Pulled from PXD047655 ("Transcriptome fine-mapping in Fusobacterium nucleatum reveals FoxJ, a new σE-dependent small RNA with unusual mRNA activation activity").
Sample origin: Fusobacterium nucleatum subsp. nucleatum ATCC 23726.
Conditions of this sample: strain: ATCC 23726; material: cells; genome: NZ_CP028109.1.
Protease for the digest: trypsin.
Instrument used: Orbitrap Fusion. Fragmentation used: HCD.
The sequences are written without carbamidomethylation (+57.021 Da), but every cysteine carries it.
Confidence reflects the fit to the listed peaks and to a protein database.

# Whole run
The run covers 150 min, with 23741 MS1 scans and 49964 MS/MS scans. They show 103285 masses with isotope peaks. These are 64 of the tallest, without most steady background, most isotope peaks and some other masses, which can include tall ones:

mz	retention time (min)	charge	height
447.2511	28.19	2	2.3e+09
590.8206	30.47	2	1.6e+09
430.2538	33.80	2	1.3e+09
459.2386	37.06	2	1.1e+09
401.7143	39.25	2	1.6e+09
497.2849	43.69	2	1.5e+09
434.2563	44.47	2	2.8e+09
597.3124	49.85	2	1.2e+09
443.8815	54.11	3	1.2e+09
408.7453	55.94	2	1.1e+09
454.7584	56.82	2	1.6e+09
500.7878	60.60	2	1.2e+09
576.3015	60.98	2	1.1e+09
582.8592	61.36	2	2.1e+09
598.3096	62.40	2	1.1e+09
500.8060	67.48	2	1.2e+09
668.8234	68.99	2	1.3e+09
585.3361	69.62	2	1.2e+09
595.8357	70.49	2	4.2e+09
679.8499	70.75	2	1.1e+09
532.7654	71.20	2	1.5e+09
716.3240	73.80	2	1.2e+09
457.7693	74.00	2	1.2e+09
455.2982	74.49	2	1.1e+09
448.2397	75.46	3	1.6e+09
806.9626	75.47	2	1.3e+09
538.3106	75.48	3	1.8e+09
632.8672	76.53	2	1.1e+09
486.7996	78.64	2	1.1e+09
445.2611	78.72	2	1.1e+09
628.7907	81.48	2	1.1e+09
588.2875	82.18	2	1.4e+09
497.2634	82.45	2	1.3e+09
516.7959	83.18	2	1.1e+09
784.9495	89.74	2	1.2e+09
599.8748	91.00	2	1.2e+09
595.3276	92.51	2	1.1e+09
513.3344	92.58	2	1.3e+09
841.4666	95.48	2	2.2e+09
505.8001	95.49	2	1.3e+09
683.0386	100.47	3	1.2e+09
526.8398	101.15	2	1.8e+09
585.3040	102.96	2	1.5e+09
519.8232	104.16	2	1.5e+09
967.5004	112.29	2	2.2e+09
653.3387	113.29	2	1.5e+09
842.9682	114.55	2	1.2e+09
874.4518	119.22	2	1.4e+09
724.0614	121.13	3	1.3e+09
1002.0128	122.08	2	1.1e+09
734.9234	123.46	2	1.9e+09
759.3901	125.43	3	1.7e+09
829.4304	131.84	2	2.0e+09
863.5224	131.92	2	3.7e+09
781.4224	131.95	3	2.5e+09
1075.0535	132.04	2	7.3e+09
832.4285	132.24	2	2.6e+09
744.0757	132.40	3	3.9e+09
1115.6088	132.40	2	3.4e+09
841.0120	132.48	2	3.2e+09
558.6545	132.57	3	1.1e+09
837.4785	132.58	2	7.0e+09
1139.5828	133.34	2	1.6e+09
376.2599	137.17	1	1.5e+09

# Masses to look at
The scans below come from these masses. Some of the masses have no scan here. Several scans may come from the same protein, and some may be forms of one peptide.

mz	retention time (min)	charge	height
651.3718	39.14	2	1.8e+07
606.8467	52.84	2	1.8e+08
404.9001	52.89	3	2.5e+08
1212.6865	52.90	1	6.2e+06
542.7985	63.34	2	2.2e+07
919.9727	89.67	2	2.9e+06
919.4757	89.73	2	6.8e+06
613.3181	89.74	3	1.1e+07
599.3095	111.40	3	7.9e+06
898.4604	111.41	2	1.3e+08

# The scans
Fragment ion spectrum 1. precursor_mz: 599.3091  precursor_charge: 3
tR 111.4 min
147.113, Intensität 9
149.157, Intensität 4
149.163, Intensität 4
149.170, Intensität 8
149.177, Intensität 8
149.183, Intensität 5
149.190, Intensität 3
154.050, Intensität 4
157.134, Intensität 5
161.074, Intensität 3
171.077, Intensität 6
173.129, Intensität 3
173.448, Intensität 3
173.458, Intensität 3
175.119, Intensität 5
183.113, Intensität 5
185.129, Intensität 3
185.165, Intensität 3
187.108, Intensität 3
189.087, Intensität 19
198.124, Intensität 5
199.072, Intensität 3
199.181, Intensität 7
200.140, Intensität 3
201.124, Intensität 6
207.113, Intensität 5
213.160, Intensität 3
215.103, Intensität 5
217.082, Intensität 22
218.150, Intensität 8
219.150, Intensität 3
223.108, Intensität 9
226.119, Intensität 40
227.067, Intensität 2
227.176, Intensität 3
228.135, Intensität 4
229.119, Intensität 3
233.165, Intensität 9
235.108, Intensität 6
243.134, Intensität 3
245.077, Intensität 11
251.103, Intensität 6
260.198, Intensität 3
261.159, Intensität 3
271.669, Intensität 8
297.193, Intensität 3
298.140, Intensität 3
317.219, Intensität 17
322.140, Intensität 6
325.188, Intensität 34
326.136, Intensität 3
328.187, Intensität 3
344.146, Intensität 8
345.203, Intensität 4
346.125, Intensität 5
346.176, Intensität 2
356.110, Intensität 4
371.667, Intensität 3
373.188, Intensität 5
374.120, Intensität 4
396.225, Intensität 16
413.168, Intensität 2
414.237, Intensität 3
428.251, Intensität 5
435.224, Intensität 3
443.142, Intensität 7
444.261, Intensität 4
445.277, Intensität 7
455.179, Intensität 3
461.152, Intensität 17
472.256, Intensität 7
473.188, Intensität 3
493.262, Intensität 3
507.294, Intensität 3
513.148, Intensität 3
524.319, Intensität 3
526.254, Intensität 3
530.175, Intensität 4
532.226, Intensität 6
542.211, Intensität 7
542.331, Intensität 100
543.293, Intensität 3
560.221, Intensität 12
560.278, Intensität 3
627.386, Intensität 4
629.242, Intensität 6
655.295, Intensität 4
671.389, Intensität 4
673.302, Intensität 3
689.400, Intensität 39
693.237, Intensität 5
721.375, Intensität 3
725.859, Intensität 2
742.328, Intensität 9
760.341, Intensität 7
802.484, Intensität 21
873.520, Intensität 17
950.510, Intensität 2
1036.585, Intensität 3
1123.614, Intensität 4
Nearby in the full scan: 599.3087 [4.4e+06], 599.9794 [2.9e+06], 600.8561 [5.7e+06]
Likeliest peptide: SEEDVLSYALFPQVAK 99%
Peaks accounted for: 542.331 (y(5)) | 226.119 (PQ internal) | 689.400 (y(6)) | 325.188 (PQV internal) | 217.082 (b(2)) | 802.484 (y(7)) | 189.087 (a(2)) | 317.219 (y(3)) | 461.152 (b(4)) | 873.520 (y(8)) | 396.225 (PQVA internal) | 560.221 (b(5)) | 245.077 (ED internal) | 233.165 (LF-CO internal) | 742.328 (b(7)-H2O) | 223.108 (SY-CO internal) | 147.113 (y(1)) | 344.146 (EDV internal) | 271.669 (y(5)++) | 218.150 (y(2)) | 542.211 (b(5)-H2O) | 472.256 (FPQV internal) | 443.142 (b(4)-H2O) | 760.341 (b(7)) | 445.277 (y(4)) | 532.226 (a(5)) | 235.108 (YA internal) | 201.124 (y(2)-NH3) | 251.103 (SY internal) | 322.140 (SYA internal) | 373.188 (FPQ internal) | 157.134 (AL-CO internal) | 198.124 (PQ-CO internal) | 207.113 (YA-CO internal) | 428.251 (y(4)-NH3) | 346.125 (b(3)) | 215.103 (DV internal) | 655.295 (b(6)-H2O) | 356.110 (EED-H2O internal) | 228.135 (QV internal) | 345.203 (y(6)++) | 1123.614 (y(10)) | 374.120 (EED internal) | 187.108 (DV-CO internal) | 673.302 (b(6)) | 185.165 (VL-CO internal) | 200.140 (y(2)-H2O) | 185.129 (AL internal) | 261.159 (LF internal) | 435.224 (LSYA internal) | 199.072 (b(2)-H2O) | 328.187 (DVL internal) | 473.188 (EEDV internal) | 213.160 (VL internal) | 1036.585 (y(9)) | 326.136 (EDV-H2O internal) | 227.067 (ED-H2O internal)

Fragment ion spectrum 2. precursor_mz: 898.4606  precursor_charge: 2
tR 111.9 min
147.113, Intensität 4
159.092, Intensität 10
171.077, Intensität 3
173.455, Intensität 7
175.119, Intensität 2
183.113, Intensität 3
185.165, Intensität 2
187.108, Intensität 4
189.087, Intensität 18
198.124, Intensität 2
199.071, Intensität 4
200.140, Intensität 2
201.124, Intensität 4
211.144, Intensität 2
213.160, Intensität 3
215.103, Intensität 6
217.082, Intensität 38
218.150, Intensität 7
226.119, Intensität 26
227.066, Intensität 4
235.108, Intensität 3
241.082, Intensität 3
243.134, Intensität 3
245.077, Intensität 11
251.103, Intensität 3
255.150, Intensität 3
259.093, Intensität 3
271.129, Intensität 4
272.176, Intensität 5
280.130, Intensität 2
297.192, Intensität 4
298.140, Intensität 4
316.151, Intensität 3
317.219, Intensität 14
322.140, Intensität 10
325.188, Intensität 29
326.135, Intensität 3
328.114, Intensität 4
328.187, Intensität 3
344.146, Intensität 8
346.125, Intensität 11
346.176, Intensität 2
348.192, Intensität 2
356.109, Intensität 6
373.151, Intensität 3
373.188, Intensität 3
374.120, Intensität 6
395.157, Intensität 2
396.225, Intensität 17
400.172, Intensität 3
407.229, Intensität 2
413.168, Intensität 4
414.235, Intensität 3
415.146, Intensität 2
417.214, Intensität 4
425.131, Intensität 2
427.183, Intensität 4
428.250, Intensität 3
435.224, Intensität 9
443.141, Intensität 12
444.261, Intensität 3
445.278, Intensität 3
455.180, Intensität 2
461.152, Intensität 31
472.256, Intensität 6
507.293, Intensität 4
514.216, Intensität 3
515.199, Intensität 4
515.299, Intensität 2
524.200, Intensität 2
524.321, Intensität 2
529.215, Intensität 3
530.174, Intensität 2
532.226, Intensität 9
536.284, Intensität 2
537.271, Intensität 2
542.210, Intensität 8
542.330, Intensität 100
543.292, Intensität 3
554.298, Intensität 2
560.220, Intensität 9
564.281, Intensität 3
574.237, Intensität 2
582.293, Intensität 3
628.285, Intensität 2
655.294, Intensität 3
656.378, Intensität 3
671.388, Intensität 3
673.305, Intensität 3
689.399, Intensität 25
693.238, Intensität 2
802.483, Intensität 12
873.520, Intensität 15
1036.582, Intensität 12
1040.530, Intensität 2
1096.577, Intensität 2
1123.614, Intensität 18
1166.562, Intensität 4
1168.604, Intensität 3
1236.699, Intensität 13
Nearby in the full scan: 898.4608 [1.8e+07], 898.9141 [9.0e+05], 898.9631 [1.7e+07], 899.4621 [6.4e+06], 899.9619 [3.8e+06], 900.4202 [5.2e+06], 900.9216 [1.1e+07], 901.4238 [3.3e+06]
The same neutral mass as scan 1, at another charge and at about the same time. Recurring here: that scan's y(3), y(4), y(5), y(6), y(7), y(8), y(9) and y(10).
Likeliest peptide: SEEDVLSYALFPQVAK 99%
Peaks accounted for: 542.330 (y(5)) | 217.082 (b(2)) | 461.152 (b(4)) | 325.188 (PQV internal) | 226.119 (PQ internal) | 689.399 (y(6)) | 1123.614 (y(10)) | 189.087 (a(2)) | 396.225 (PQVA internal) | 873.520 (y(8)) | 317.219 (y(3)) | 1236.699 (y(11)) | 1036.582 (y(9)) | 443.141 (b(4)-H2O) | 802.483 (y(7)) | 346.125 (b(3)) | 245.077 (ED internal) | 322.140 (SYA internal) | 532.226 (a(5)) | 435.224 (LSYA internal) | 560.220 (b(5)) | 542.210 (b(5)-H2O) | 344.146 (EDV internal) | 218.150 (y(2)) | 356.109 (EED-H2O internal) | 374.120 (EED internal) | 472.256 (FPQV internal) | 215.103 (DV internal) | 328.114 (b(3)-H2O) | 199.071 (b(2)-H2O) | 147.113 (y(1)) | 201.124 (y(2)-NH3) | 227.066 (ED-H2O internal) | 187.108 (DV-CO internal) | 373.188 (FPQ internal) | 445.278 (y(4)) | 241.082 (EE-H2O internal) | 428.250 (y(4)-NH3) | 251.103 (SY internal) | 259.093 (EE internal) | 213.160 (VL internal) | 655.294 (b(6)-H2O) | 326.135 (EDV-H2O internal) | 673.305 (b(6)) | 328.187 (DVL internal) | 235.108 (YA internal) | 348.192 (YAL internal) | 198.124 (PQ-CO internal) | 185.165 (VL-CO internal) | 200.140 (y(2)-H2O)

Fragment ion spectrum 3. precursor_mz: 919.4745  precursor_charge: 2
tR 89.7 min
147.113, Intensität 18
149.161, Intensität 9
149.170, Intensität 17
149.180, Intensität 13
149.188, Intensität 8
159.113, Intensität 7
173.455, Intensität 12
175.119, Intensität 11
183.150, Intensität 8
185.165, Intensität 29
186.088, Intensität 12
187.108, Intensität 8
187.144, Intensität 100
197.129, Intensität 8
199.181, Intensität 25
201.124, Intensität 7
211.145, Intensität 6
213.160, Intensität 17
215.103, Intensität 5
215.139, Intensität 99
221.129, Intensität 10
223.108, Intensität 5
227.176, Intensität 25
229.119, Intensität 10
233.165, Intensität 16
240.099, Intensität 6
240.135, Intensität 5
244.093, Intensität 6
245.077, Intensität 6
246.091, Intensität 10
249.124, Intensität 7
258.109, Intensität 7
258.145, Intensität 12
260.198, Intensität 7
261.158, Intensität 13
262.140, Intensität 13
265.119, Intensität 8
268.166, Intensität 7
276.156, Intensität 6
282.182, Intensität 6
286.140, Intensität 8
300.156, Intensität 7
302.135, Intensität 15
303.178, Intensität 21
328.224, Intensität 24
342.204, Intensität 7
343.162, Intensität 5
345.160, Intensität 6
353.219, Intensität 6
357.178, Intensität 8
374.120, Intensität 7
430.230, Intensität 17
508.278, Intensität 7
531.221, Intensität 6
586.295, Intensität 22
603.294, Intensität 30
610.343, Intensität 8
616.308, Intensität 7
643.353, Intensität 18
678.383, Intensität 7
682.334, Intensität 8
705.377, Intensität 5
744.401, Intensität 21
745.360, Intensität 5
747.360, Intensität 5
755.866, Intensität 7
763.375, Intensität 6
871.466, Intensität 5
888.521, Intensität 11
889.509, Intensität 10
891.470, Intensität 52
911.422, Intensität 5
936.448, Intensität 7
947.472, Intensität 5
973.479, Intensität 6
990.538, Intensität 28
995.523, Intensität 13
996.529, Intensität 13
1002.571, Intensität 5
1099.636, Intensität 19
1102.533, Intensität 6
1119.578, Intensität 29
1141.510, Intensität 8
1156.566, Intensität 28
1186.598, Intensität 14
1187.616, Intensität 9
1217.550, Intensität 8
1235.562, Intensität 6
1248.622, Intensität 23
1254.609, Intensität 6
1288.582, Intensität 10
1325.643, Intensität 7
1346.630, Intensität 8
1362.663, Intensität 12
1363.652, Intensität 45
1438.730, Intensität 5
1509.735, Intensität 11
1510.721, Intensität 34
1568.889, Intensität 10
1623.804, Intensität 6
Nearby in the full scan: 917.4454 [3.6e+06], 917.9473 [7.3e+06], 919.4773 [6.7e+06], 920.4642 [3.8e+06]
Likeliest peptide: TIIFDEEVFTGRPADK 99%
Peaks accounted for: 187.144 (a(2)) | 215.139 (b(2)) | 891.470 (y(8)) | 1363.652 (y(12)) | 1510.721 (y(13)) | 1119.578 (y(10)) | 990.538 (y(9)) | 227.176 (II internal) | 199.181 (II-CO internal) | 328.224 (b(3)) | 1248.622 (y(11)) | 744.401 (y(7)) | 147.113 (y(1)) | 643.353 (y(6)) | 430.230 (y(4)) | 233.165 (IF-CO internal) | 262.140 (y(2)) | 261.158 (IF internal) | 221.129 (FT-CO internal) | 229.119 (EV internal) | 197.129 (b(2)-H2O) | 682.334 (y(12)++) | 1346.630 (y(12)-NH3) | 755.866 (y(13)++) | 201.124 (EV-CO internal) | 616.308 (y(11)-NH3++) | 249.124 (FT internal) | 374.120 (DEE internal) | 1623.804 (y(14)) | 245.077 (DE internal) | 947.472 (b(8))

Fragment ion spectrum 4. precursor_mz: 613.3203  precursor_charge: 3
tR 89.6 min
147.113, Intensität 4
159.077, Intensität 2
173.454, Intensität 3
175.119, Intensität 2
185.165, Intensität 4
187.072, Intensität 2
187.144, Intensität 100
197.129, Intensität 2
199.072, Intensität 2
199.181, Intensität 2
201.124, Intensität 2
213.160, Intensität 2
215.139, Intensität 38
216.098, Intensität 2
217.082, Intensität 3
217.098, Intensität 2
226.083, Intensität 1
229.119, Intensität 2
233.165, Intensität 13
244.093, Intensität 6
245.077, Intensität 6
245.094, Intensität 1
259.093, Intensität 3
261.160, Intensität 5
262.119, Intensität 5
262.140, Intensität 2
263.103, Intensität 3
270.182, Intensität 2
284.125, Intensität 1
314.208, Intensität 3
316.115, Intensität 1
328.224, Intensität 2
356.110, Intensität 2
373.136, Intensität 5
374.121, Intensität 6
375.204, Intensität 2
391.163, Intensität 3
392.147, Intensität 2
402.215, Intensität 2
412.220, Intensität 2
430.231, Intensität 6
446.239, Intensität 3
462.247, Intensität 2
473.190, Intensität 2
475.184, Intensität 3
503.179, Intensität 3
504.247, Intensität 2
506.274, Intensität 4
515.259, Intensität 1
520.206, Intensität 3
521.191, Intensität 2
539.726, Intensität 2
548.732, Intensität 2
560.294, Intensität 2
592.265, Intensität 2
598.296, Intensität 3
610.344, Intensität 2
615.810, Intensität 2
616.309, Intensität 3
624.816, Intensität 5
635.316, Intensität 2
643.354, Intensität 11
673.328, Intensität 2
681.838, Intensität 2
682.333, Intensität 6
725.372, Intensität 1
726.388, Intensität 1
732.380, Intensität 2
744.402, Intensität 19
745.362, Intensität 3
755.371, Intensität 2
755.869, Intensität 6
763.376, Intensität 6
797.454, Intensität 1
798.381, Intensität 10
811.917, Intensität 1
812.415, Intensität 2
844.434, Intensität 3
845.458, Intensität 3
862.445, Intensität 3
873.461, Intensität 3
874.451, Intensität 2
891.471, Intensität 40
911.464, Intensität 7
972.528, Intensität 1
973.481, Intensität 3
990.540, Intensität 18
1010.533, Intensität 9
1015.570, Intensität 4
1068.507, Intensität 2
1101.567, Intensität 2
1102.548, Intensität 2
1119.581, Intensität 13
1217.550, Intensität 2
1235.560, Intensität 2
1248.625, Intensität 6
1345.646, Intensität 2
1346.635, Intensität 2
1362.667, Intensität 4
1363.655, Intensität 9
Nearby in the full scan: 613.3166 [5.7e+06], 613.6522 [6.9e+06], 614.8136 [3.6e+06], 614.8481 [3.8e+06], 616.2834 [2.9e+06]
The same neutral mass as scan 3, at another charge and at about the same time. Recurring here: scan 3's y(7), y(8), y(9), y(10), y(11), y(12), y(12)++ and y(13)++.
Likeliest peptide: TIIFDEEVFTGRPADK 80%; else TIIFNEEVFTGRPADK at M+1 5%
The fragments do not clearly separate these candidates.
Peaks accounted for, assuming the first: 187.144 (a(2)) | 891.471 (y(8)) | 215.139 (b(2)) | 744.402 (y(7)) | 990.540 (y(9)) | 1119.581 (y(10)) | 233.165 (IF-CO internal) | 643.354 (y(6)) | 1363.655 (y(12)) | 755.869 (y(13)++) | 1248.625 (y(11)) | 430.231 (y(4)) | 374.121 (DEE internal) | 245.077 (DE internal) | 682.333 (y(12)++) | 261.160 (IF internal) | 624.816 (y(11)++) | 147.113 (y(1)) | 616.309 (y(11)-NH3++) | 217.082 (DE-CO internal) | 446.239 (y(8)++) | 259.093 (EE internal) | 873.461 (y(8)-H2O) | 263.103 (FD internal) | 473.190 (DEEV internal) | 874.451 (y(8)-NH3) | 262.140 (y(2)) | 197.129 (b(2)-H2O) | 521.191 (FDEE internal) | 328.224 (b(3)) | 201.124 (EV-CO internal) | 1101.567 (y(10)-H2O) | 392.147 (FDE internal) | 187.072 (AD internal) | 615.810 (y(11)-H2O++) | 1102.548 (y(10)-NH3) | 560.294 (y(10)++) | 229.119 (EV internal) | 462.247 (FTGR internal) | 356.110 (DEE-H2O internal) | 1346.635 (y(12)-NH3) | 159.077 (TG internal) | 504.247 (y(13)+++) | 1345.646 (y(12)-H2O) | 673.328 (y(12)-H2O++) | 412.220 (y(4)-H2O) | 726.388 (y(7)-H2O) | 284.125 (PAD internal) | 972.528 (y(9)-H2O)

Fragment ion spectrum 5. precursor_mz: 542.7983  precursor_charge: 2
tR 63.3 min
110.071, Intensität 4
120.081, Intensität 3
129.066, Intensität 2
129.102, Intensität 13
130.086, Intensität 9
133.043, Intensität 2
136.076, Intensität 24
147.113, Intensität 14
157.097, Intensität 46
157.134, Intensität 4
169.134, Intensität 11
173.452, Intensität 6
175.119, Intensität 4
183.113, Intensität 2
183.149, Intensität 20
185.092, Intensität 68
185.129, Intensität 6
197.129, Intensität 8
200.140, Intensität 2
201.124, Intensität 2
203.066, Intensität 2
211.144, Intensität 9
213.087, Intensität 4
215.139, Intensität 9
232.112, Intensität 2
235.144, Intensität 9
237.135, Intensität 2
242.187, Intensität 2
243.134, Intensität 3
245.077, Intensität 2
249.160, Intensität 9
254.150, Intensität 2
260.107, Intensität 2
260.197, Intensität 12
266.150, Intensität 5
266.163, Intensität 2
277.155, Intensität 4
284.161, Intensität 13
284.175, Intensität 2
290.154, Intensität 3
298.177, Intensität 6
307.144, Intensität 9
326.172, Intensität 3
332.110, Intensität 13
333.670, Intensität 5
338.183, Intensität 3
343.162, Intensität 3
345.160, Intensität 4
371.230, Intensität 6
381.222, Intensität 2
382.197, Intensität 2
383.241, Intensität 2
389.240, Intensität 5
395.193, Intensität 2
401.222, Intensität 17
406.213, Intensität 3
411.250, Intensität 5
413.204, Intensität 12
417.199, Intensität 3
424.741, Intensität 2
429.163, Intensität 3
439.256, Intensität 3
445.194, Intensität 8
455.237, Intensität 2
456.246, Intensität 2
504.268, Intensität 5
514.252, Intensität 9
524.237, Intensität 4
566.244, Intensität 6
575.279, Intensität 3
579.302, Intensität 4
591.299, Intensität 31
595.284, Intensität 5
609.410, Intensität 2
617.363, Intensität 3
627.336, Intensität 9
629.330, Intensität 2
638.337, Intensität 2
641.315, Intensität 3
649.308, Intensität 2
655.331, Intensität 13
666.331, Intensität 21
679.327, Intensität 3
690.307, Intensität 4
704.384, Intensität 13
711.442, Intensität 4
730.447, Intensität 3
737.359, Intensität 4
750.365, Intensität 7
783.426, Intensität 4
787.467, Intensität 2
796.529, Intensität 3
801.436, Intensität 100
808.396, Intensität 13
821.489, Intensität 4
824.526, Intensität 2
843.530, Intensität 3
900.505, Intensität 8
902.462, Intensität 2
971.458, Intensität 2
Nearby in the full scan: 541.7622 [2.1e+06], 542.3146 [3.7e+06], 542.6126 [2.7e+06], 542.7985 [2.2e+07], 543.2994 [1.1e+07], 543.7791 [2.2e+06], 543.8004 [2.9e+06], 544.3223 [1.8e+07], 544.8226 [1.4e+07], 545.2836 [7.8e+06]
Likeliest peptide: SPVPISDEIK 99%
Peaks accounted for: 801.436 (y(7)) | 185.092 (b(2)) | 157.097 (a(2)) | 591.299 (y(5)) | 183.149 (PI-CO internal) | 401.222 (y(7)++) | 147.113 (y(1)) | 332.110 (SDE internal) | 284.161 (b(3)) | 655.331 (PISDEI internal) | 129.102 (y(1)-H2O) | 704.384 (y(6)) | 413.204 (PISD internal) | 260.197 (y(2)) | 169.134 (PV-CO internal) | 211.144 (PI internal) | 215.139 (EI-CO internal) | 130.086 (y(1)-NH3) | 900.505 (y(8)) | 445.194 (ISDE internal) | 197.129 (PV internal) | 298.177 (PIS internal) | 371.230 (y(3)-H2O) | 266.150 (b(3)-H2O) | 504.268 (y(4)) | 389.240 (y(3)) | 783.426 (y(7)-H2O) | 243.134 (EI internal) | 245.077 (DE internal) | 201.124 (IS internal) | 203.066 (SD internal) | 242.187 (y(2)-H2O) | 183.113 (IS-H2O internal)

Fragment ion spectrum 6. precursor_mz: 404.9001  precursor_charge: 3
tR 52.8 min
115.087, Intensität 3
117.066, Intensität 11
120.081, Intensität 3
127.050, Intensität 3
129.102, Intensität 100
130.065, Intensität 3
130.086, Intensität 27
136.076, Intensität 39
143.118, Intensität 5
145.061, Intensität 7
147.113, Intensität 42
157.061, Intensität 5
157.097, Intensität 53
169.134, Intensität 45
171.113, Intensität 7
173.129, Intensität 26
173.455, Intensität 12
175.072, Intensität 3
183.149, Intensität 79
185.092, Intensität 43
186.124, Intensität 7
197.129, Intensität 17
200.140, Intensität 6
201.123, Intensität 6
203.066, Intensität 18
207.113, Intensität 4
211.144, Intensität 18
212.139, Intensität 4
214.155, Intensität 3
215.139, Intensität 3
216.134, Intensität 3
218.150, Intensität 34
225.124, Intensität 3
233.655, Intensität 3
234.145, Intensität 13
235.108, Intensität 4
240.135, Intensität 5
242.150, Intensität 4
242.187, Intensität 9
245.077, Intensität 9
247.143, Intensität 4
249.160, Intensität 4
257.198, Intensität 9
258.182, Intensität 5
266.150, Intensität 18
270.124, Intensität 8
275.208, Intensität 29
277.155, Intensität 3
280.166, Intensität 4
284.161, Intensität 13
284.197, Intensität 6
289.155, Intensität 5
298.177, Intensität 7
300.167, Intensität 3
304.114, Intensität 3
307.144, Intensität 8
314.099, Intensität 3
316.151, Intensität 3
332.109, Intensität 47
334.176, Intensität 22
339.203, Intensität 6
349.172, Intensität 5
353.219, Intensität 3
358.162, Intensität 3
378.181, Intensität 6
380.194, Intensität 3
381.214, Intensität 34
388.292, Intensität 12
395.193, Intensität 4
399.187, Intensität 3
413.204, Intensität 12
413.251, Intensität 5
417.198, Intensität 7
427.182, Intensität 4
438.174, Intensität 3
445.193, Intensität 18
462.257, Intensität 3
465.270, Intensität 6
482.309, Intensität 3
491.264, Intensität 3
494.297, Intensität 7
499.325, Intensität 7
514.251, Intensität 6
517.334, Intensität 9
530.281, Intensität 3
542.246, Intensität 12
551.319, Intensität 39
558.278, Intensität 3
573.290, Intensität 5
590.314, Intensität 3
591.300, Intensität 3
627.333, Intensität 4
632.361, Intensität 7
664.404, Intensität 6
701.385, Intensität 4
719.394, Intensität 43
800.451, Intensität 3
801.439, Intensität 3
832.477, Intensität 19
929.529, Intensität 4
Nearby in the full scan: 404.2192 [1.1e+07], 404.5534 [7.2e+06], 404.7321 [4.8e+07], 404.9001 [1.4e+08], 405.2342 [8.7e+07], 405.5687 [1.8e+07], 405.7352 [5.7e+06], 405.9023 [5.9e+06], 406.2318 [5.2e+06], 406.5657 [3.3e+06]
Against scan 5, this peptide measures about 128.10 Da heavier. Recurring here: scan 5's b(2), b(3) and y(1). Shifted by that mass: scan 5's y(2) to 388.292 (y(3) here), y(3) to 517.334 (y(4) here), y(4) to 632.361 (y(5) here), y(5) to 719.394 (y(6) here), y(6) to 832.477 (y(7) here).
Likeliest peptide: SPVPISDEIKK 99%
Peaks accounted for: 129.102 (y(1)-H2O) | 157.097 (a(2)) | 332.109 (SDE internal) | 185.092 (b(2)) | 719.394 (y(6)) | 147.113 (y(1)) | 381.214 (b(4)) | 275.208 (y(2)) | 130.086 (y(1)-NH3) | 832.477 (y(7)) | 445.193 (ISDE internal) | 266.150 (b(3)-H2O) | 284.161 (b(3)) | 542.246 (PISDE internal) | 388.292 (y(3)) | 413.204 (PISD internal) | 517.334 (y(4)) | 257.198 (y(2)-H2O) | 494.297 (b(5)) | 298.177 (PIS internal) | 632.361 (y(5)) | 499.325 (y(4)-H2O) | 465.270 (y(8)++) | 258.182 (y(2)-NH3) | 929.529 (y(8)) | 280.166 (PIS-H2O internal) | 701.385 (y(6)-H2O) | 358.162 (DEI internal) | 314.099 (SDE-H2O internal) | 316.151 (ISD internal) | 353.219 (a(4))

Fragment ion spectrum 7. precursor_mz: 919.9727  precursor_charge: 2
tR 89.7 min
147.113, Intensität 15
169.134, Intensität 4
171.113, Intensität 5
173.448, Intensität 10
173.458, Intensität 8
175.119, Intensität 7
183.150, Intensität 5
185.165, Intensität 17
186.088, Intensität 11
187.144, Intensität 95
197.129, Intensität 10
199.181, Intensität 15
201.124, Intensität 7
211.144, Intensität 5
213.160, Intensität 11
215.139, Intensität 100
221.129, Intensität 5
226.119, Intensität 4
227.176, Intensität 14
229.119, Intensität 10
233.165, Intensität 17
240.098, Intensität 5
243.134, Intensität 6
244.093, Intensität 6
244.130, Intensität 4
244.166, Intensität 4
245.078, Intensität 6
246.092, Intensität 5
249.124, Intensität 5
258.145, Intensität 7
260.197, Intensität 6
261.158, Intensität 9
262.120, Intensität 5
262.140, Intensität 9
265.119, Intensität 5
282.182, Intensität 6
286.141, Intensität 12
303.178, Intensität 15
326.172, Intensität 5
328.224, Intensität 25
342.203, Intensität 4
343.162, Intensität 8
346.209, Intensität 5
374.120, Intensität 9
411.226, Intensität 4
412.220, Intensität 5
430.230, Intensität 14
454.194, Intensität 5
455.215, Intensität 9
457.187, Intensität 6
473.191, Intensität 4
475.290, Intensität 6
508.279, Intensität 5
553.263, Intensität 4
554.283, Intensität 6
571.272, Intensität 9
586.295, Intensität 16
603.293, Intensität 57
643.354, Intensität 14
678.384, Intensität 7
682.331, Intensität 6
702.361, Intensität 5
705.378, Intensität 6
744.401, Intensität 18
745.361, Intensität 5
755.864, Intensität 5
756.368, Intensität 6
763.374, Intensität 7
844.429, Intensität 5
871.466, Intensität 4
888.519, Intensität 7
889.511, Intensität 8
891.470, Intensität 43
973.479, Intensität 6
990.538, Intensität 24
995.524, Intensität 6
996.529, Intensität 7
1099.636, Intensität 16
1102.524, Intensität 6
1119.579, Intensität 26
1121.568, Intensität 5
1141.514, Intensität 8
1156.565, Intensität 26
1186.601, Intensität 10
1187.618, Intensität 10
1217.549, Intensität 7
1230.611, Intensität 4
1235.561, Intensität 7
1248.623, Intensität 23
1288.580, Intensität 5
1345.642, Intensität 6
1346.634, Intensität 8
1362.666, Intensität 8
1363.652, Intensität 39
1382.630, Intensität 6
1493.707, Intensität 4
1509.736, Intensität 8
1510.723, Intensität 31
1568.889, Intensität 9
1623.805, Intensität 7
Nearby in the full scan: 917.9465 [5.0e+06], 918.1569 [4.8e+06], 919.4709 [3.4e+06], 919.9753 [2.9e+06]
Likeliest peptide: TIIFDEEVFTGRPADK at M+1 99%
Peaks accounted for: 215.139 (b(2)) | 187.144 (a(2)) | 891.470 (y(8)) | 1363.652 (y(12)) | 1510.723 (y(13)) | 1119.579 (y(10)) | 328.224 (b(3)) | 990.538 (y(9)) | 1248.623 (y(11)) | 744.401 (y(7)) | 233.165 (IF-CO internal) | 147.113 (y(1)) | 199.181 (II-CO internal) | 430.230 (y(4)) | 227.176 (II internal) | 643.354 (y(6)) | 229.119 (EV internal) | 197.129 (b(2)-H2O) | 261.158 (IF internal) | 374.120 (DEE internal) | 262.140 (y(2)) | 1346.634 (y(12)-NH3) | 1623.805 (y(14)) | 201.124 (EV-CO internal) | 756.368 (y(13)++ iso1) | 1345.642 (y(12)-H2O) | 475.290 (b(4)) | 245.078 (DE internal) | 682.331 (y(12)++) | 221.129 (FT-CO internal) | 412.220 (y(4)-H2O) | 249.124 (FT internal) | 755.864 (y(13)++) | 1230.611 (y(11)-H2O) | 244.130 (y(2)-H2O) | 1493.707 (y(13)-NH3) | 473.191 (DEEV internal)

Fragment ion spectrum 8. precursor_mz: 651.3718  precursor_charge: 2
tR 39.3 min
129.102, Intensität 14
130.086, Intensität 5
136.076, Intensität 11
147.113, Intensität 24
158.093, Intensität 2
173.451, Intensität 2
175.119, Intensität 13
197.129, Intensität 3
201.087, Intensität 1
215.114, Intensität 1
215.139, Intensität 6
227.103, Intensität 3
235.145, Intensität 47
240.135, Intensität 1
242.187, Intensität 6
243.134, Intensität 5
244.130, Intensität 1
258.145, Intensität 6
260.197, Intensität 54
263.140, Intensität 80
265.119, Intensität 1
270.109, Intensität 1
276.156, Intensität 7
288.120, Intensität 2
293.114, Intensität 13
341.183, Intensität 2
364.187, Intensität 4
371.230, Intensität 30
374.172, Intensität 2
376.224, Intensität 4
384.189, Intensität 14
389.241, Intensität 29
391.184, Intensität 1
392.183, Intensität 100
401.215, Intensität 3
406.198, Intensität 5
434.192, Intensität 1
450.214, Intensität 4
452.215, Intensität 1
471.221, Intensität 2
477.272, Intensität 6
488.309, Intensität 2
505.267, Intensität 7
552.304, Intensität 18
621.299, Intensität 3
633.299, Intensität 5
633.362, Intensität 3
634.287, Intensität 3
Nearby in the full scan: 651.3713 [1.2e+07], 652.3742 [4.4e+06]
Likeliest peptide: no confident match

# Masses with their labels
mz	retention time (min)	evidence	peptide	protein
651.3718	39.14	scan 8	unlabelled	-
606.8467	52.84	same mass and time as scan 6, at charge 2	SPVPISDEIKK	oadA
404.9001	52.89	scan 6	SPVPISDEIKK	oadA
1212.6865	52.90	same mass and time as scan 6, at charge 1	SPVPISDEIKK	oadA
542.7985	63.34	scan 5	SPVPISDEIK	oadA
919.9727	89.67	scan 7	TIIFDEEVFTGRPADK at M+1	oadA (or a close relative)
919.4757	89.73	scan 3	TIIFDEEVFTGRPADK	oadA (or a close relative)
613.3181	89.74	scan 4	TIIFDEEVFTGRPADK (uncertain)	oadA (or a close relative), if the peptide is right
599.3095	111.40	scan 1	SEEDVLSYALFPQVAK	oadA
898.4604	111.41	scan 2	SEEDVLSYALFPQVAK	oadA

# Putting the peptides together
- Scans 1, 2, 3, 5, 6 and 7: 4 peptides of HMGL-like protein (oadA, D5RB19). These scans cover residues 379-405 and 423-438 of its 448 residues. 1 of the peptides could also come from a close relative. Scan 4 may belong here too.